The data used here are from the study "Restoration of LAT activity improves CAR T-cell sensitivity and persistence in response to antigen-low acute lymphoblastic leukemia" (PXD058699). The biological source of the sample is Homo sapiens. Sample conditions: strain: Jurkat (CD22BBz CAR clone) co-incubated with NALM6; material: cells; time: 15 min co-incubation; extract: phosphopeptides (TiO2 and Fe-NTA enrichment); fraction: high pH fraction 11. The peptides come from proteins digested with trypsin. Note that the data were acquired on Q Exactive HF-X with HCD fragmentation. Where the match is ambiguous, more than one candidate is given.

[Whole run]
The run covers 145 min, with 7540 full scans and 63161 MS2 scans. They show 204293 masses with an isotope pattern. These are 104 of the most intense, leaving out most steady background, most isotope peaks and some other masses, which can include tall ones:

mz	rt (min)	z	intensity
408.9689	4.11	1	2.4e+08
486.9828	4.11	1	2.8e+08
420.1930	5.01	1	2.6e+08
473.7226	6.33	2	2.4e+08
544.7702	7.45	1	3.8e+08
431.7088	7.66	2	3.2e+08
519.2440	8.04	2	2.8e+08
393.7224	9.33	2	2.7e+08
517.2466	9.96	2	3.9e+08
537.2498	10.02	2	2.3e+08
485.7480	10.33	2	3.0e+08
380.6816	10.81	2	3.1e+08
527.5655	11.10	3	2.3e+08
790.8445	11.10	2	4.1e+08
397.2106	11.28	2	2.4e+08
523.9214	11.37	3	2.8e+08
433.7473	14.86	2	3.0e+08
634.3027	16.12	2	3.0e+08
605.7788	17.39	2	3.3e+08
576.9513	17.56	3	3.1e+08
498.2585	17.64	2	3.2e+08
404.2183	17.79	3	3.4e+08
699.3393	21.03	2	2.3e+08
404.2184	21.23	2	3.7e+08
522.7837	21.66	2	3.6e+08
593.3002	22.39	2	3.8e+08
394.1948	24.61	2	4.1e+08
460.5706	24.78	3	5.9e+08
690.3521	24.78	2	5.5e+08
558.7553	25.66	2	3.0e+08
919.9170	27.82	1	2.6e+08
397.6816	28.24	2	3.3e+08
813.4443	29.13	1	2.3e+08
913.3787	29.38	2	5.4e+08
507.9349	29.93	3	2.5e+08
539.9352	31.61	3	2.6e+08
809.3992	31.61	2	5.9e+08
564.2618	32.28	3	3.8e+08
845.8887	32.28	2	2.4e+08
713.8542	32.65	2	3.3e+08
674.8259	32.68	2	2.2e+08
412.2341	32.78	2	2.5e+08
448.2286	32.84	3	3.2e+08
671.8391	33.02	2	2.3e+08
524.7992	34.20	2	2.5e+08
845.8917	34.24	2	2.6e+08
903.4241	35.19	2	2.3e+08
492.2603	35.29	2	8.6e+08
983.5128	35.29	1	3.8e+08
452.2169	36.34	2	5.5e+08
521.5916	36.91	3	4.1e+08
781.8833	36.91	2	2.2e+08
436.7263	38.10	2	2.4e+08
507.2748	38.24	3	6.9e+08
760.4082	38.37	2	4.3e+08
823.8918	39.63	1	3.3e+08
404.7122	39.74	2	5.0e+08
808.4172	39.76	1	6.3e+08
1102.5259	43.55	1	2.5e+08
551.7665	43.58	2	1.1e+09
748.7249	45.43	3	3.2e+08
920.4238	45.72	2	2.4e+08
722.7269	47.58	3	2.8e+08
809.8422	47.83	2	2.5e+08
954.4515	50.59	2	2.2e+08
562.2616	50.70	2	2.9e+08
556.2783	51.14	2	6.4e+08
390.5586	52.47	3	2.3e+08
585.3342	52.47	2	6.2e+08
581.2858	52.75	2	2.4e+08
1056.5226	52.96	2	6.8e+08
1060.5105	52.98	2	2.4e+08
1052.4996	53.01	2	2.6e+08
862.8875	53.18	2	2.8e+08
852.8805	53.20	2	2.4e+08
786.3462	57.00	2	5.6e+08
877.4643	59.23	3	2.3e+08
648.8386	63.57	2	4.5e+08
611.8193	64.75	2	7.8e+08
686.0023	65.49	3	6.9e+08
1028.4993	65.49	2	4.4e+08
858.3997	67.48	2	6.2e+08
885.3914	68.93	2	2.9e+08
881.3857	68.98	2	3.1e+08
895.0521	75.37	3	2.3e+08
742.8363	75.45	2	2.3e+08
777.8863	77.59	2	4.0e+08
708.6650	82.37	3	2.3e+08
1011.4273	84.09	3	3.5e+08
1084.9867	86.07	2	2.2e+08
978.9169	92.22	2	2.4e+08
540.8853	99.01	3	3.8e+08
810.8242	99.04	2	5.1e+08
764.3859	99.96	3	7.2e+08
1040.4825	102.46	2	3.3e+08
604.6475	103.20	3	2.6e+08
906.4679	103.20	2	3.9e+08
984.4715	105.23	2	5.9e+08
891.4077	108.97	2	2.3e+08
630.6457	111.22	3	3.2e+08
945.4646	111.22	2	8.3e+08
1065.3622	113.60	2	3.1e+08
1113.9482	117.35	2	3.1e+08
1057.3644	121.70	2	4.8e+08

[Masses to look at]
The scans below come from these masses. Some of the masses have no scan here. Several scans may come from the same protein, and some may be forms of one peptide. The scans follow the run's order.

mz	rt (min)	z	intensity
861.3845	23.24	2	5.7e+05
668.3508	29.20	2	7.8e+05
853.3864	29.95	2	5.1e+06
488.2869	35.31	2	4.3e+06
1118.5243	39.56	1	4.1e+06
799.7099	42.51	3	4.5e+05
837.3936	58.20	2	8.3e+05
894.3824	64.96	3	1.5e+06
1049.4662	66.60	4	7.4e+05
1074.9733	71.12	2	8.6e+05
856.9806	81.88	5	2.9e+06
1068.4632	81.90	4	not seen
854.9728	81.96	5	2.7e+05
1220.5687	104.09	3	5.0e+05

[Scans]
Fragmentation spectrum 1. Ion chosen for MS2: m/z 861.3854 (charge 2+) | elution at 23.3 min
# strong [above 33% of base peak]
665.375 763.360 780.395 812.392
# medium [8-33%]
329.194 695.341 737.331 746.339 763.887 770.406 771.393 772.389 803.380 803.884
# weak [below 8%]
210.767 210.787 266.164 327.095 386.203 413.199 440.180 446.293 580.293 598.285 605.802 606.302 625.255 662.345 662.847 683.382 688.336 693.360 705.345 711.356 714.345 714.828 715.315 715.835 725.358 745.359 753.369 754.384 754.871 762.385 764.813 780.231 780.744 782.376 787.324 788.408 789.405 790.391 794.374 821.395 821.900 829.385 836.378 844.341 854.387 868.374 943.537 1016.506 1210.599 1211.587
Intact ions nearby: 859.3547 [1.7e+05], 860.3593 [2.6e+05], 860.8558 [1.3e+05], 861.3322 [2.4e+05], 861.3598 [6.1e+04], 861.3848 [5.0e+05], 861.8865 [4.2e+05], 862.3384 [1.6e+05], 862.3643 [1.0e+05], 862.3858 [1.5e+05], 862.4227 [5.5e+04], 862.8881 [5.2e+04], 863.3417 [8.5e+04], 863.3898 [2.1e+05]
Peptide matches:
  SSGS[Phospho]LGHR[Label:13C(6)]PSQEM[Oxidation]DK[Label:2H(4)] - 0.55
  S[Phospho]SGSLGHR[Label:13C(6)]PSQEM[Oxidation]DK[Label:2H(4)] - 0.20
The site of the modification is ambiguous.
Marked peaks (top candidate): {"812.392": "parent-H3PO4++", "770.406": "b8-H3PO4", "737.331": "b14-H3PO4++", "829.385": "parent-CH4SO++", "790.391": "y7-CH4SO", "1211.587": "b12-H3PO4", "854.387": "y7", "725.358": "y13-H3PO4++", "1016.506": "y8", "868.374": "b8", "606.302": "b12-H3PO4++", "836.378": "y7-H2O", "605.802": "y10++", "662.847": "y11++ isotope", "662.345": "y11++", "266.164": "y2", "413.199": "y3", "1210.599": "y10"}

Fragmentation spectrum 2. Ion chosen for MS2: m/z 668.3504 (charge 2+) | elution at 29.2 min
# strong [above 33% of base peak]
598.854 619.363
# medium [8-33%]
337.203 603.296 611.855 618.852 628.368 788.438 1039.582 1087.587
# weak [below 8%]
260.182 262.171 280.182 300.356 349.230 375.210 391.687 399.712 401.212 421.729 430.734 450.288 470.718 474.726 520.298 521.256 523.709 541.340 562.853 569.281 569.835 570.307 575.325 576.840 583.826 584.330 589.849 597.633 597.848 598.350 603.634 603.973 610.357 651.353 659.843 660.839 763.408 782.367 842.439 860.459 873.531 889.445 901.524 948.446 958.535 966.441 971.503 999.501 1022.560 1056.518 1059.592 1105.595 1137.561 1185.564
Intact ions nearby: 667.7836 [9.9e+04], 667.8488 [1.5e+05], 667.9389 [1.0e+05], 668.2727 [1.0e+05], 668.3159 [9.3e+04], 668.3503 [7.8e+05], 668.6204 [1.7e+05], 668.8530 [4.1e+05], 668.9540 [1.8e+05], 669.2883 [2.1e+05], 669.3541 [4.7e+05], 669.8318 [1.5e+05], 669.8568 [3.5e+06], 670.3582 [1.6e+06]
Peptide matches:
  VVTQR[Label:13C(6)]S[Phospho]EIGEK[Label:2H(4)] - 0.70
  VVT[Phospho]QR[Label:13C(6)]SEIGEK[Label:2H(4)] - 0.30
The site of the modification is ambiguous.
Marked peaks (top candidate): {"619.363": "parent-H3PO4++", "337.203": "y3", "1039.582": "y9-H3PO4", "1087.587": "b10-H3PO4", "788.438": "b7-H3PO4", "569.281": "y9++", "450.288": "y4", "520.298": "y9-H3PO4++", "569.835": "y10-H3PO4++", "999.501": "b8", "901.524": "b8-H3PO4", "971.503": "a8", "1185.564": "b10", "262.171": "y2-H2O", "280.182": "y2", "659.843": "parent-NH3++", "1056.518": "b9", "1137.561": "y9"}

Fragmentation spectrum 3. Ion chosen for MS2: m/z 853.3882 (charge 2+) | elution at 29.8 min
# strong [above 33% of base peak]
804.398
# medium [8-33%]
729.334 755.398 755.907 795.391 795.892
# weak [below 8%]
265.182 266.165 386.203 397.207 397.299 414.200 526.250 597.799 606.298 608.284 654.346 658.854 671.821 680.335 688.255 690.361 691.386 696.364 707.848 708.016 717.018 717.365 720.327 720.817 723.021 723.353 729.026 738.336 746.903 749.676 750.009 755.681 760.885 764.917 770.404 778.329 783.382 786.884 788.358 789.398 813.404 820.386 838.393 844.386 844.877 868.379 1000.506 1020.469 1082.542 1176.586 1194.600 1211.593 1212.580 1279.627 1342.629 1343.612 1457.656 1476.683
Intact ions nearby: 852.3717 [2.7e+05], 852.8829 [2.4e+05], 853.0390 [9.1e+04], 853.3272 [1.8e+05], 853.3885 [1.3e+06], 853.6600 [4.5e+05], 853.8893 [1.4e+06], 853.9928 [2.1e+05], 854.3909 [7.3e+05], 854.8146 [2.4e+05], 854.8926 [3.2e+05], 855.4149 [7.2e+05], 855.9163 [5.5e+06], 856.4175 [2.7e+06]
Peptide matches:
  SSGS[Phospho]LGHR[Label:13C(6)]PSQEMDK[Label:2H(4)] - 0.95
Marked peaks: {"804.398": "parent-H3PO4++", "729.334": "b14-H3PO4++", "838.393": "y7", "770.404": "b8-H3PO4", "717.365": "y13-H3PO4++", "606.298": "b12-H3PO4++", "266.165": "y2", "1211.593": "b12-H3PO4", "1194.600": "y10", "397.207": "y3", "654.346": "y11++", "671.821": "b13-H3PO4++", "1457.656": "b14-H3PO4", "1000.506": "y8", "1342.629": "b13-H3PO4", "720.817": "b13++", "778.329": "b14++", "868.379": "b8", "597.799": "y10++", "688.255": "b7-H2O", "760.885": "y14-H3PO4++", "1082.542": "b11-H3PO4", "844.877": "parent-NH3++", "1176.586": "y10-H2O", "526.250": "y4", "844.386": "parent-H2O++", "608.284": "b7-H3PO4", "414.200": "b5-H3PO4", "820.386": "y7-H2O"}

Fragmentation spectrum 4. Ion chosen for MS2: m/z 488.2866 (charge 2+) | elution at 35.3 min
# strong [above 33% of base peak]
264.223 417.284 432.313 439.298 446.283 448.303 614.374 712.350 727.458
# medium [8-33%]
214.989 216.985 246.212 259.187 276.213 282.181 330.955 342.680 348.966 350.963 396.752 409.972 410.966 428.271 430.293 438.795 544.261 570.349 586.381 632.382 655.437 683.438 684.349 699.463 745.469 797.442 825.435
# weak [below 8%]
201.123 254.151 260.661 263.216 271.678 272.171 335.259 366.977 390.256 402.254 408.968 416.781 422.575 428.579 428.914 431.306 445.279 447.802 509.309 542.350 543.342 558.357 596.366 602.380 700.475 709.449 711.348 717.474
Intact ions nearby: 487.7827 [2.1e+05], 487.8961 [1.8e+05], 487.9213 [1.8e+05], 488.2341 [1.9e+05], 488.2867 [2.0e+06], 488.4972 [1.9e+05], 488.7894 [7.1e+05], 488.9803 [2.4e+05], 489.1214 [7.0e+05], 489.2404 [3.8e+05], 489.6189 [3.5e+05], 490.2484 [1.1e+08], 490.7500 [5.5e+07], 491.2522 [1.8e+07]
Peptide matches:
  LR[Label:13C(6)]TS[Phospho]PALK[Label:2H(4)] - 0.90
  LR[Label:13C(6)]T[Phospho]SPALK[Label:2H(4)] - 0.10
The site of the modification is ambiguous.
Marked peaks (top candidate): {"439.298": "parent-H3PO4++", "446.283": "b4-H3PO4", "712.350": "b6", "432.313": "y4", "264.223": "y2", "614.374": "b6-H3PO4", "727.458": "b7-H3PO4", "825.435": "b7", "544.261": "b4", "797.442": "a7", "259.187": "b2-NH3", "276.213": "b2", "246.212": "y2-H2O", "282.181": "PAL internal", "272.171": "b5-H3PO4++", "335.259": "y3", "602.380": "y6-H3PO4"}

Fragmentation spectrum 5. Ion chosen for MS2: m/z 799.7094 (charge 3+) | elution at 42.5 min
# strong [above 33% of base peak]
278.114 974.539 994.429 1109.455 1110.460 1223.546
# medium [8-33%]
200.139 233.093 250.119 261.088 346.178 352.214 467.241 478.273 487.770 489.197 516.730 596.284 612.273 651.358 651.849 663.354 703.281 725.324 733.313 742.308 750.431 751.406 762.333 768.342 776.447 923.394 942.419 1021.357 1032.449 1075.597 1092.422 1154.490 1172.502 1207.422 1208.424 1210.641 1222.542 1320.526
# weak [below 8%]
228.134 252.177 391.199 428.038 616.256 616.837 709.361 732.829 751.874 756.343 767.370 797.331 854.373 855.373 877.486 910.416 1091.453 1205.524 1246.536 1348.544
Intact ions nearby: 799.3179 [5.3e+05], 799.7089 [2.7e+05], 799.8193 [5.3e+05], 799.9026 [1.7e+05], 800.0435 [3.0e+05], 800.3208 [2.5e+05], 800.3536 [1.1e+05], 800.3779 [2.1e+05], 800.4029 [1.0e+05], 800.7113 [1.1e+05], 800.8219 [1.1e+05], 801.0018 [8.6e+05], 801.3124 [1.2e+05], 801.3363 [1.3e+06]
Peptide matches:
  SSPVNNHHS[Phospho]PGQTPTLGQPEAR[Label:13C(6)] - 0.35
  S[Phospho]SPVNNHHSPGQTPTLGQPEAR[Label:13C(6)] - 0.35
  SS[Phospho]PVNNHHSPGQTPTLGQPEAR[Label:13C(6)] - 0.20
The site of the modification is ambiguous.
Marked peaks (top candidate): {"974.539": "y9", "663.354": "y6", "478.273": "y4", "703.281": "b13-H2O++", "942.419": "b9-H3PO4", "487.770": "y9++", "252.177": "y2", "877.486": "y8"}

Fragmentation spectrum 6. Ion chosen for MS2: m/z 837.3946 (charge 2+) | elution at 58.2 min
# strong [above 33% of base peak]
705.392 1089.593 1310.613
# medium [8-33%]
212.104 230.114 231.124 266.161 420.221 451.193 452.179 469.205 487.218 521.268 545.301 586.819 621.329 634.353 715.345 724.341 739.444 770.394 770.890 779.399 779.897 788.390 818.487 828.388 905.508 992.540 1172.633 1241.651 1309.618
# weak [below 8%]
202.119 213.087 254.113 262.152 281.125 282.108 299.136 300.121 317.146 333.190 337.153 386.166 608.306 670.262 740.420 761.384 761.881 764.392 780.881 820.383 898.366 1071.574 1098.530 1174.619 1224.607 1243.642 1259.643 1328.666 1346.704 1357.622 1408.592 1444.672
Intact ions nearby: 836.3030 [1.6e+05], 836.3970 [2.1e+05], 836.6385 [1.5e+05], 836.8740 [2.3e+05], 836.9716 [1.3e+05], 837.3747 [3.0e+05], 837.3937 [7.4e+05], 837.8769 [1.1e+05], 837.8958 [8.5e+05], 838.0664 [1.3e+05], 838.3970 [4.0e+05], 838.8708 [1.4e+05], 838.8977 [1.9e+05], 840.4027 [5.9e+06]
Peptide matches:
  QTSST[Phospho]PSSLALTSASR - 0.98
Marked peaks: {"1089.593": "y11", "705.392": "y7", "521.268": "y5", "634.353": "y6", "905.508": "y9", "1172.633": "y12-H3PO4", "230.114": "b2", "420.221": "y4", "586.819": "y12-H3PO4++", "992.540": "y10", "545.301": "y11++", "828.388": "parent-H2O++", "487.218": "b5-H3PO4", "212.104": "b2-H2O", "1444.672": "y14", "1346.704": "y14-H3PO4", "262.152": "y2", "299.136": "b3-H2O", "202.119": "a2", "213.087": "b2-NH3", "333.190": "y3", "300.121": "b3-NH3", "1071.574": "y11-H2O", "386.166": "b4-H2O", "317.146": "b3"}

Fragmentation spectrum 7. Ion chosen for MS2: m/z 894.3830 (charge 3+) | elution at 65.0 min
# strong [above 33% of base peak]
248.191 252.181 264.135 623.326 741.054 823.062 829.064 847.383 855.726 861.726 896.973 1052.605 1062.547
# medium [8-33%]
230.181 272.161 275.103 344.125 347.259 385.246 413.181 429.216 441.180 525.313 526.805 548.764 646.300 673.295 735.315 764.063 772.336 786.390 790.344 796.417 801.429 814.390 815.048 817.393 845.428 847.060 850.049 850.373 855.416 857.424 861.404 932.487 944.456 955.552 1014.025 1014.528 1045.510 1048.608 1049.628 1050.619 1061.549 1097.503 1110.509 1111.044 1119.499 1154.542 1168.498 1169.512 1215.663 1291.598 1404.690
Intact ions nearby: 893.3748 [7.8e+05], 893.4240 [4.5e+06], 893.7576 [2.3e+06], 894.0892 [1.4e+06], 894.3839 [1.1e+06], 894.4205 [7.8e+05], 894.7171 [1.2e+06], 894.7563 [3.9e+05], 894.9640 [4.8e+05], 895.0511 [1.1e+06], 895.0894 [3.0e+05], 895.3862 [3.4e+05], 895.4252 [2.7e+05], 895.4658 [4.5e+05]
Peptide matches:
  R[Label:13C(6)]FPTDYASTS[Phospho]EDEFGSNR[Label:13C(6)]NS[Phospho]PK[Label:2H(4)] - 0.45
  R[Label:13C(6)]FPTDYASTSEDEFGS[Phospho]NR[Label:13C(6)]NS[Phospho]PK[Label:2H(4)] - 0.35
The site of the modification is ambiguous.
Marked peaks (top candidate): {"861.726": "parent-H3PO4+++", "248.191": "y2", "623.326": "b5", "857.424": "b7", "944.456": "b8", "786.390": "b6", "230.181": "y2-H2O", "735.315": "y12++", "548.764": "y9++", "429.216": "b7++", "1168.498": "b20-H3PO4++", "1045.510": "b9"}

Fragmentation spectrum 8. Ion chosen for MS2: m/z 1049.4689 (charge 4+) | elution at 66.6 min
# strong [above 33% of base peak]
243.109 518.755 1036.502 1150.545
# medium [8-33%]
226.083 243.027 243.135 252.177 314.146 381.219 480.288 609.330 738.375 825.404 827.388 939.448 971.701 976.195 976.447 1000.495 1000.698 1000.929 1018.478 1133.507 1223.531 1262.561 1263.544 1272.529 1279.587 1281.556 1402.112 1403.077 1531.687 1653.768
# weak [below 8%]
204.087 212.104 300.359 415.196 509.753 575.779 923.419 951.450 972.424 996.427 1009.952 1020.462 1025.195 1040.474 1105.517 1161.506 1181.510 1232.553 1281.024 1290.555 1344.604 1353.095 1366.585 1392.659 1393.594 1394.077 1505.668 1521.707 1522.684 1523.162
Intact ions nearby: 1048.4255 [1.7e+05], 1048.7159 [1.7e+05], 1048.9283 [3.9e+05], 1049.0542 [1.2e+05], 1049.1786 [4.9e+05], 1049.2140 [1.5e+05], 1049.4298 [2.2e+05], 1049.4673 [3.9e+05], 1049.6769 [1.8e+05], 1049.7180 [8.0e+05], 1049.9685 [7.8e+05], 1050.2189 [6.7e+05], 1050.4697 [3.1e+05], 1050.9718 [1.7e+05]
Peptide matches:
  NQATSATSEK[Label:2H(4)]DNDDDQS[Phospho]DK[Label:2H(4)]GTYTIELENPNSEEVEAR[Label:13C(6)] - 0.30
  NQATSATS[Phospho]EK[Label:2H(4)]DNDDDQSDK[Label:2H(4)]GTYTIELENPNSEEVEAR[Label:13C(6)] - 0.25
  NQATS[Phospho]ATSEK[Label:2H(4)]DNDDDQSDK[Label:2H(4)]GTYTIELENPNSEEVEAR[Label:13C(6)] - 0.20
  NQATSAT[Phospho]SEK[Label:2H(4)]DNDDDQSDK[Label:2H(4)]GTYTIELENPNSEEVEAR[Label:13C(6)] - 0.15
The site of the modification is ambiguous.
Marked peaks (top candidate): {"1036.502": "y9", "1150.545": "y10", "518.755": "y9++", "243.109": "b2", "825.404": "y7", "1279.587": "y11", "939.448": "y8", "314.146": "b3", "226.083": "b2-NH3", "252.177": "y2", "1262.561": "y11-NH3", "381.219": "y3", "609.330": "y5", "480.288": "y4", "738.375": "y6", "243.135": "IE internal", "1133.507": "y10-NH3", "1353.095": "b25-H3PO4++", "575.779": "y10++", "1392.659": "y12", "1523.162": "b27++", "1181.510": "b22-H3PO4++", "212.104": "NP internal", "415.196": "b4", "1281.024": "b23++", "509.753": "y9-H2O++", "1521.707": "y13"}

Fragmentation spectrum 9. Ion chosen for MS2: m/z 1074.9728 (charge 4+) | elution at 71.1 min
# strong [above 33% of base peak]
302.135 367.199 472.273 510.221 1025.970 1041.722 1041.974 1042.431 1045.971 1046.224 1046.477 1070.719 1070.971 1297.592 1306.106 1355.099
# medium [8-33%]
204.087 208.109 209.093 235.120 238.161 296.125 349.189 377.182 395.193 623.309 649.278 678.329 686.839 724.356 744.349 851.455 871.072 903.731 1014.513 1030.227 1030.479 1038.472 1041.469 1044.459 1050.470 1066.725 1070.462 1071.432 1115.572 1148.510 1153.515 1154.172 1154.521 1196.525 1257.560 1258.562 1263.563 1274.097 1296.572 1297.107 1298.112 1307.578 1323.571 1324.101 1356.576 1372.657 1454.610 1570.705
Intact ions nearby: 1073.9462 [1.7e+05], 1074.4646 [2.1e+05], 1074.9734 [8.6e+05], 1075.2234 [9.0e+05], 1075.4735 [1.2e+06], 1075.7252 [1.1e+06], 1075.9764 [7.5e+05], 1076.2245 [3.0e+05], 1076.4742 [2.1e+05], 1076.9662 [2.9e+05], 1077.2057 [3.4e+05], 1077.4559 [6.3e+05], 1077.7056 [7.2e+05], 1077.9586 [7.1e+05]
Peptide matches:
  QPSVDLTDDDQTSSVPHS[Phospho]AISDIM[Oxidation]SSDQETYSC[Carbamidomethyl]K[Label:2H(4)]PHGR[Label:13C(6)] - 0.40
  QPSVDLTDDDQTSSVPHSAIS[Phospho]DIM[Oxidation]SSDQETYSC[Carbamidomethyl]K[Label:2H(4)]PHGR[Label:13C(6)] - 0.25
  QPSVDLTDDDQTSSVPHSAISDIM[Oxidation]S[Phospho]SDQETYSC[Carbamidomethyl]K[Label:2H(4)]PHGR[Label:13C(6)] - 0.15
  QPSVDLTDDDQTSSVPHSAISDIM[Oxidation]SS[Phospho]DQETYSC[Carbamidomethyl]K[Label:2H(4)]PHGR[Label:13C(6)] - 0.10
The site of the modification is ambiguous.
Marked peaks (top candidate): {"510.221": "b5-NH3", "472.273": "y4", "1306.106": "y23-H3PO4++", "1070.971": "parent-NH3++++ isotope", "1355.099": "y23++", "1070.719": "parent-NH3++++", "302.135": "SVD internal", "395.193": "b4-NH3", "1570.705": "b15-H2O", "1070.462": "parent-H2O++++", "1115.572": "y9", "1356.576": "b26-H3PO4++", "903.731": "y23+++", "851.455": "y7", "1154.521": "y20++", "209.093": "b2-NH3", "623.309": "b6-NH3", "238.161": "y2", "235.120": "PH internal", "724.356": "b7-NH3", "1014.513": "y8", "686.839": "y11++", "1050.470": "parent-H3PO4++++", "1038.472": "b20-H3PO4++", "1257.560": "y33+++", "744.349": "y12++", "1454.610": "b27-NH3++", "1372.657": "y11", "296.125": "b3-NH3", "208.109": "b2-H2O", "1196.525": "b11-H2O", "678.329": "y11-NH3++"}

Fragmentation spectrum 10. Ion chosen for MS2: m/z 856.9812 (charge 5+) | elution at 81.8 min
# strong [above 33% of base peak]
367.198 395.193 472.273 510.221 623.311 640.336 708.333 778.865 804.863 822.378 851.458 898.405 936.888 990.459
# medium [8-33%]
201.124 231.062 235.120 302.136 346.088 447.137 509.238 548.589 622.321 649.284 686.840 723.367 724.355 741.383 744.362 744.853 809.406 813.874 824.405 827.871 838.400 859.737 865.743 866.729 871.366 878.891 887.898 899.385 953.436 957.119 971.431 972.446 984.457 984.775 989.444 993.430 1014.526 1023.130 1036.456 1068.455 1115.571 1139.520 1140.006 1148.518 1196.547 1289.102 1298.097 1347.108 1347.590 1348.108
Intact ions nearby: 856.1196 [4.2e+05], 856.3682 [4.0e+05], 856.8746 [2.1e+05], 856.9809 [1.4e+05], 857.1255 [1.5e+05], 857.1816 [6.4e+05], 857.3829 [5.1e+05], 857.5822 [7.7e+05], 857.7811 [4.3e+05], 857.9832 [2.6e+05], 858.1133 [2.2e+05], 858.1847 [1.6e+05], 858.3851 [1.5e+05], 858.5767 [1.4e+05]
Peptide matches:
  QPSVDLTDDDQTSSVPHSAISDIMSS[Phospho]DQETYSC[Carbamidomethyl]K[Label:2H(4)]PHGR[Label:13C(6)] - 0.80
  QPSVDLTDDDQTSSVPHSAISDIMS[Phospho]SDQETYSC[Carbamidomethyl]K[Label:2H(4)]PHGR[Label:13C(6)] - 0.05
The site of the modification is ambiguous.
Marked peaks (top candidate): {"822.378": "y14-H3PO4++", "510.221": "b5-NH3", "472.273": "y4", "898.405": "y23+++", "640.336": "b6", "623.311": "b6-NH3", "936.888": "y15++", "851.458": "y7", "395.193": "b4-NH3", "778.865": "y13-H3PO4++", "887.898": "y15-H3PO4++", "741.383": "b7", "989.444": "y26+++", "622.321": "b6-H2O", "686.840": "y11++", "724.355": "b7-NH3", "235.120": "PH internal", "723.367": "b7-H2O", "509.238": "b5-H2O", "871.366": "y14++", "447.137": "TDDD internal", "201.124": "IS internal", "1068.455": "b10-H2O", "231.062": "DD internal", "1140.006": "b22-NH3++", "1023.130": "y27+++", "1298.097": "y23-H3PO4++", "1196.547": "b23-NH3++", "838.400": "b8-H2O", "744.362": "y12++", "346.088": "DDD internal", "302.136": "SVD internal", "1347.108": "y23++", "971.431": "b9", "993.430": "y16++", "1148.518": "b22++", "1115.571": "y9", "953.436": "b9-H2O", "1139.520": "b22-H2O++", "1014.526": "y8"}

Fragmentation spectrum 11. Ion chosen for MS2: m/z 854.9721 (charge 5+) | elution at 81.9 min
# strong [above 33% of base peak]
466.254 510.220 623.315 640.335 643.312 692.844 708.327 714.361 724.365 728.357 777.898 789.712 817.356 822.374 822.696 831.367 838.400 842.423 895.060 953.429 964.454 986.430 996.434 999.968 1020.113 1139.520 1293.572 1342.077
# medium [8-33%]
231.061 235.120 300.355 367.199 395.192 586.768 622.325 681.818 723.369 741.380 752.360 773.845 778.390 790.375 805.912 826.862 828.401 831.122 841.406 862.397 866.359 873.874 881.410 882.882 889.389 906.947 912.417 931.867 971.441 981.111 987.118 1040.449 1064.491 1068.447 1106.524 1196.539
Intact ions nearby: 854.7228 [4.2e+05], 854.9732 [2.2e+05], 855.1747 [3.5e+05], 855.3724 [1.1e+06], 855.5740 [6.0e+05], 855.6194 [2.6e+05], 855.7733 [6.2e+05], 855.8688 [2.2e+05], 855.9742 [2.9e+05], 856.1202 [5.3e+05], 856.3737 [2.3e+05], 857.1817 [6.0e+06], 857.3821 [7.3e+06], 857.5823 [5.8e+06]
Peptide matches:
  QPSVDLTDDDQTSSVPHSAISDIMSS[Phospho]DQETYSC[Carbamidomethyl]KPHGR - 0.75
  QPSVDLTDDDQTSSVPHSAISDIMS[Phospho]SDQETYSC[Carbamidomethyl]KPHGR - 0.10
The site of the modification is ambiguous.
Marked peaks (top candidate): {"817.356": "y14-H3PO4++", "510.220": "b5-NH3", "466.254": "y4", "640.335": "b6", "623.315": "b6-NH3", "1293.572": "y22++", "953.429": "b9-H2O", "838.400": "b8-H2O", "1139.520": "b22-H2O++", "895.060": "y23+++", "724.365": "b7-NH3", "1342.077": "y23++", "882.882": "y15-H3PO4++", "1196.539": "b23-NH3++", "1068.447": "b10-H2O", "622.325": "b6-H2O", "723.369": "b7-H2O", "681.818": "y11++", "773.845": "y13-H3PO4++", "841.406": "y7", "1040.449": "y18-H3PO4++", "741.380": "b7", "866.359": "y14++", "971.441": "b9", "931.867": "y15++", "395.192": "b4-NH3"}

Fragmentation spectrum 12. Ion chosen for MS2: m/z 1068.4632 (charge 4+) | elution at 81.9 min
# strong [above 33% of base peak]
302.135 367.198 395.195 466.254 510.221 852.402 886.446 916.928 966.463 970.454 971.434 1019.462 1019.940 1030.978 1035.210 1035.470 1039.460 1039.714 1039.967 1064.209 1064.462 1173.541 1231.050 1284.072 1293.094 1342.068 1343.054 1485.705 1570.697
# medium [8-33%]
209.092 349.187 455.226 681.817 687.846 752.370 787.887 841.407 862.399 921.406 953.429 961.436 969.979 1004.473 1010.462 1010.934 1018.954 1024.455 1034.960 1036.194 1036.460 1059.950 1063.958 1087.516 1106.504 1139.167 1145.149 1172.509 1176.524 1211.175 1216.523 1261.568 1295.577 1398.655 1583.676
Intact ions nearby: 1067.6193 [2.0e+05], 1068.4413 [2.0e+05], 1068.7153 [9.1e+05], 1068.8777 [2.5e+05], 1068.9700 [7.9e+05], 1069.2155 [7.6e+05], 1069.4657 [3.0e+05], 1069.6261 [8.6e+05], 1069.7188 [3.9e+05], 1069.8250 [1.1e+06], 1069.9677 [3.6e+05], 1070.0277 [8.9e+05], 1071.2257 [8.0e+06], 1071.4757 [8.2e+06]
Peptide matches:
  QPSVDLTDDDQTSSVPHSAIS[Phospho]DIMSSDQETYSC[Carbamidomethyl]KPHGR - 0.30
  QPSVDLTDDDQTSSVPHS[Phospho]AISDIMSSDQETYSC[Carbamidomethyl]KPHGR - 0.30
  QPSVDLTDDDQTSSVPHSAISDIMS[Phospho]SDQETYSC[Carbamidomethyl]KPHGR - 0.10
  QPSVDLTDDDQTSSVPHSAISDIMSS[Phospho]DQETYSC[Carbamidomethyl]KPHGR - 0.05
The site of the modification is ambiguous.
Marked peaks (top candidate): {"510.221": "b5-NH3", "466.254": "y4", "1293.094": "y23-H3PO4++", "1064.209": "parent-NH3++++", "1342.068": "y23++", "1064.462": "parent-NH3++++ isotope", "302.135": "SVD internal", "1570.697": "b15-H2O", "971.434": "b9", "395.195": "b4-NH3", "681.817": "y11++", "1583.676": "b29++", "1087.516": "y9-H2O", "1172.509": "y20-H2O++", "841.407": "y7", "1261.568": "b24-H3PO4++", "953.429": "b9-H2O", "1139.167": "y30+++", "1211.175": "y32+++", "1063.958": "parent-H2O++++", "1004.473": "y8", "209.092": "b2-NH3"}

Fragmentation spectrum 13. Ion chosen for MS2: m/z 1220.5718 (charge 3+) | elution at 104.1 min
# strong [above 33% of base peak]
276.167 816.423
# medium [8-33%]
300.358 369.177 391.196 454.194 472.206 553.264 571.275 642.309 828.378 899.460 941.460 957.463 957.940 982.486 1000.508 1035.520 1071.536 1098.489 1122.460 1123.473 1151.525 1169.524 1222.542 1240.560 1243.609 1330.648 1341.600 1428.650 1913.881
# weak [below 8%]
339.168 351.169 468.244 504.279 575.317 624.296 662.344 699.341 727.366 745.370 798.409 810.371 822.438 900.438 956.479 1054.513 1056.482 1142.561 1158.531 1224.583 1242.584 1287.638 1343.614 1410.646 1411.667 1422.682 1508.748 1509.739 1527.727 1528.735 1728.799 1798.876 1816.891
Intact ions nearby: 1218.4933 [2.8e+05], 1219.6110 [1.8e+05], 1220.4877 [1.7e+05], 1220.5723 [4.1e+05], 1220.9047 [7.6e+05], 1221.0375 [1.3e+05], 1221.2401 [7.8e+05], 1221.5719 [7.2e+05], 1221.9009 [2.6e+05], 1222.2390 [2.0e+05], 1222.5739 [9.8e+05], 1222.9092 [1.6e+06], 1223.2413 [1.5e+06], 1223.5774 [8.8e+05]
Peptide matches:
  EINDVAGEIDSVTSSGTAPSTTVSTAATT[Phospho]PGSAIDTR - 0.98
Marked peaks: {"816.423": "y8", "276.167": "y2", "899.460": "y9-H3PO4", "1169.524": "y11", "1428.650": "y14", "828.378": "b8", "1098.489": "y10", "391.196": "y3", "1240.560": "y12", "1000.508": "y10-H3PO4", "472.206": "b4", "957.463": "y19++", "454.194": "b4-H2O", "1913.881": "y19", "1330.648": "y14-H3PO4", "1243.609": "y13-H3PO4", "1222.542": "y12-H2O", "571.275": "b5", "1071.536": "y11-H3PO4", "1151.525": "y11-H2O", "642.309": "b6", "1341.600": "y13", "941.460": "b9", "553.264": "b5-H2O", "504.279": "y4", "1343.614": "b13", "575.317": "y5", "1224.583": "b12-H2O", "810.371": "b8-H2O", "1528.735": "y15 isotope", "1410.646": "y14-H2O", "624.296": "b6-H2O", "1728.799": "b18-H2O", "1242.584": "b12", "1527.727": "y15", "699.341": "b7", "662.344": "y6", "798.409": "y8-H2O", "339.168": "b3-H2O", "1056.482": "b10", "1142.561": "y12-H3PO4"}

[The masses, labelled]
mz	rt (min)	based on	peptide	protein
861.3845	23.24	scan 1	SSGS[Phospho]LGHR[Label:13C(6)]PSQEM[Oxidation]DK[Label:2H(4)] (uncertain)	CEP170, if the peptide is right
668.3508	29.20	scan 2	VVTQR[Label:13C(6)]S[Phospho]EIGEK[Label:2H(4)] (site uncertain)	CEP170
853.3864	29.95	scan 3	SSGS[Phospho]LGHR[Label:13C(6)]PSQEMDK[Label:2H(4)]	CEP170
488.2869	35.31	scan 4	LR[Label:13C(6)]TS[Phospho]PALK[Label:2H(4)] (site uncertain)	CEP170
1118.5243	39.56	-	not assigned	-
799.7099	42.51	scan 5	SSPVNNHHS[Phospho]PGQTPTLGQPEAR[Label:13C(6)] (site uncertain)	CEP170 (or a close relative)
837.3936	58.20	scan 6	QTSST[Phospho]PSSLALTSASR	CEP170
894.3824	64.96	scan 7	R[Label:13C(6)]FPTDYASTS[Phospho]EDEFGSNR[Label:13C(6)]NS[Phospho]PK[Label:2H(4)] (only a guess)	CEP170, if the peptide is right
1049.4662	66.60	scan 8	NQATSATSEK[Label:2H(4)]DNDDDQS[Phospho]DK[Label:2H(4)]GTYTIELENPNSEEVEAR[Label:13C(6)] (site uncertain)	CEP170
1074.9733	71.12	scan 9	QPSVDLTDDDQTSSVPHS[Phospho]AISDIM[Oxidation]SSDQETYSC[Carbamidomethyl]K[Label:2H(4)]PHGR[Label:13C(6)] (site uncertain)	CEP170
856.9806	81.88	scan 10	QPSVDLTDDDQTSSVPHSAISDIMSS[Phospho]DQETYSC[Carbamidomethyl]K[Label:2H(4)]PHGR[Label:13C(6)] (site uncertain)	CEP170
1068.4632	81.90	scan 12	QPSVDLTDDDQTSSVPHSAIS[Phospho]DIMSSDQETYSC[Carbamidomethyl]KPHGR (only a guess)	CEP170, if the peptide is right
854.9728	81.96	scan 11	QPSVDLTDDDQTSSVPHSAISDIMSS[Phospho]DQETYSC[Carbamidomethyl]KPHGR (site uncertain)	CEP170
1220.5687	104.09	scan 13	EINDVAGEIDSVTSSGTAPSTTVSTAATT[Phospho]PGSAIDTR	CEP170

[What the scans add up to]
- Scans 2, 3, 4, 5, 6, 8, 9, 10, 11 and 13: 8 peptides of Centrosomal protein of 170 kDa (CEP170, Q5SW79). These scans cover residues 463-477, 481-517, 662-672, 859-874, 1017-1054, 1257-1264, 1315-1351 and 1521-1542 of its 1584 residues. 1 of the peptides could also come from a close relative. Scans 1, 7 and 12 may belong here too.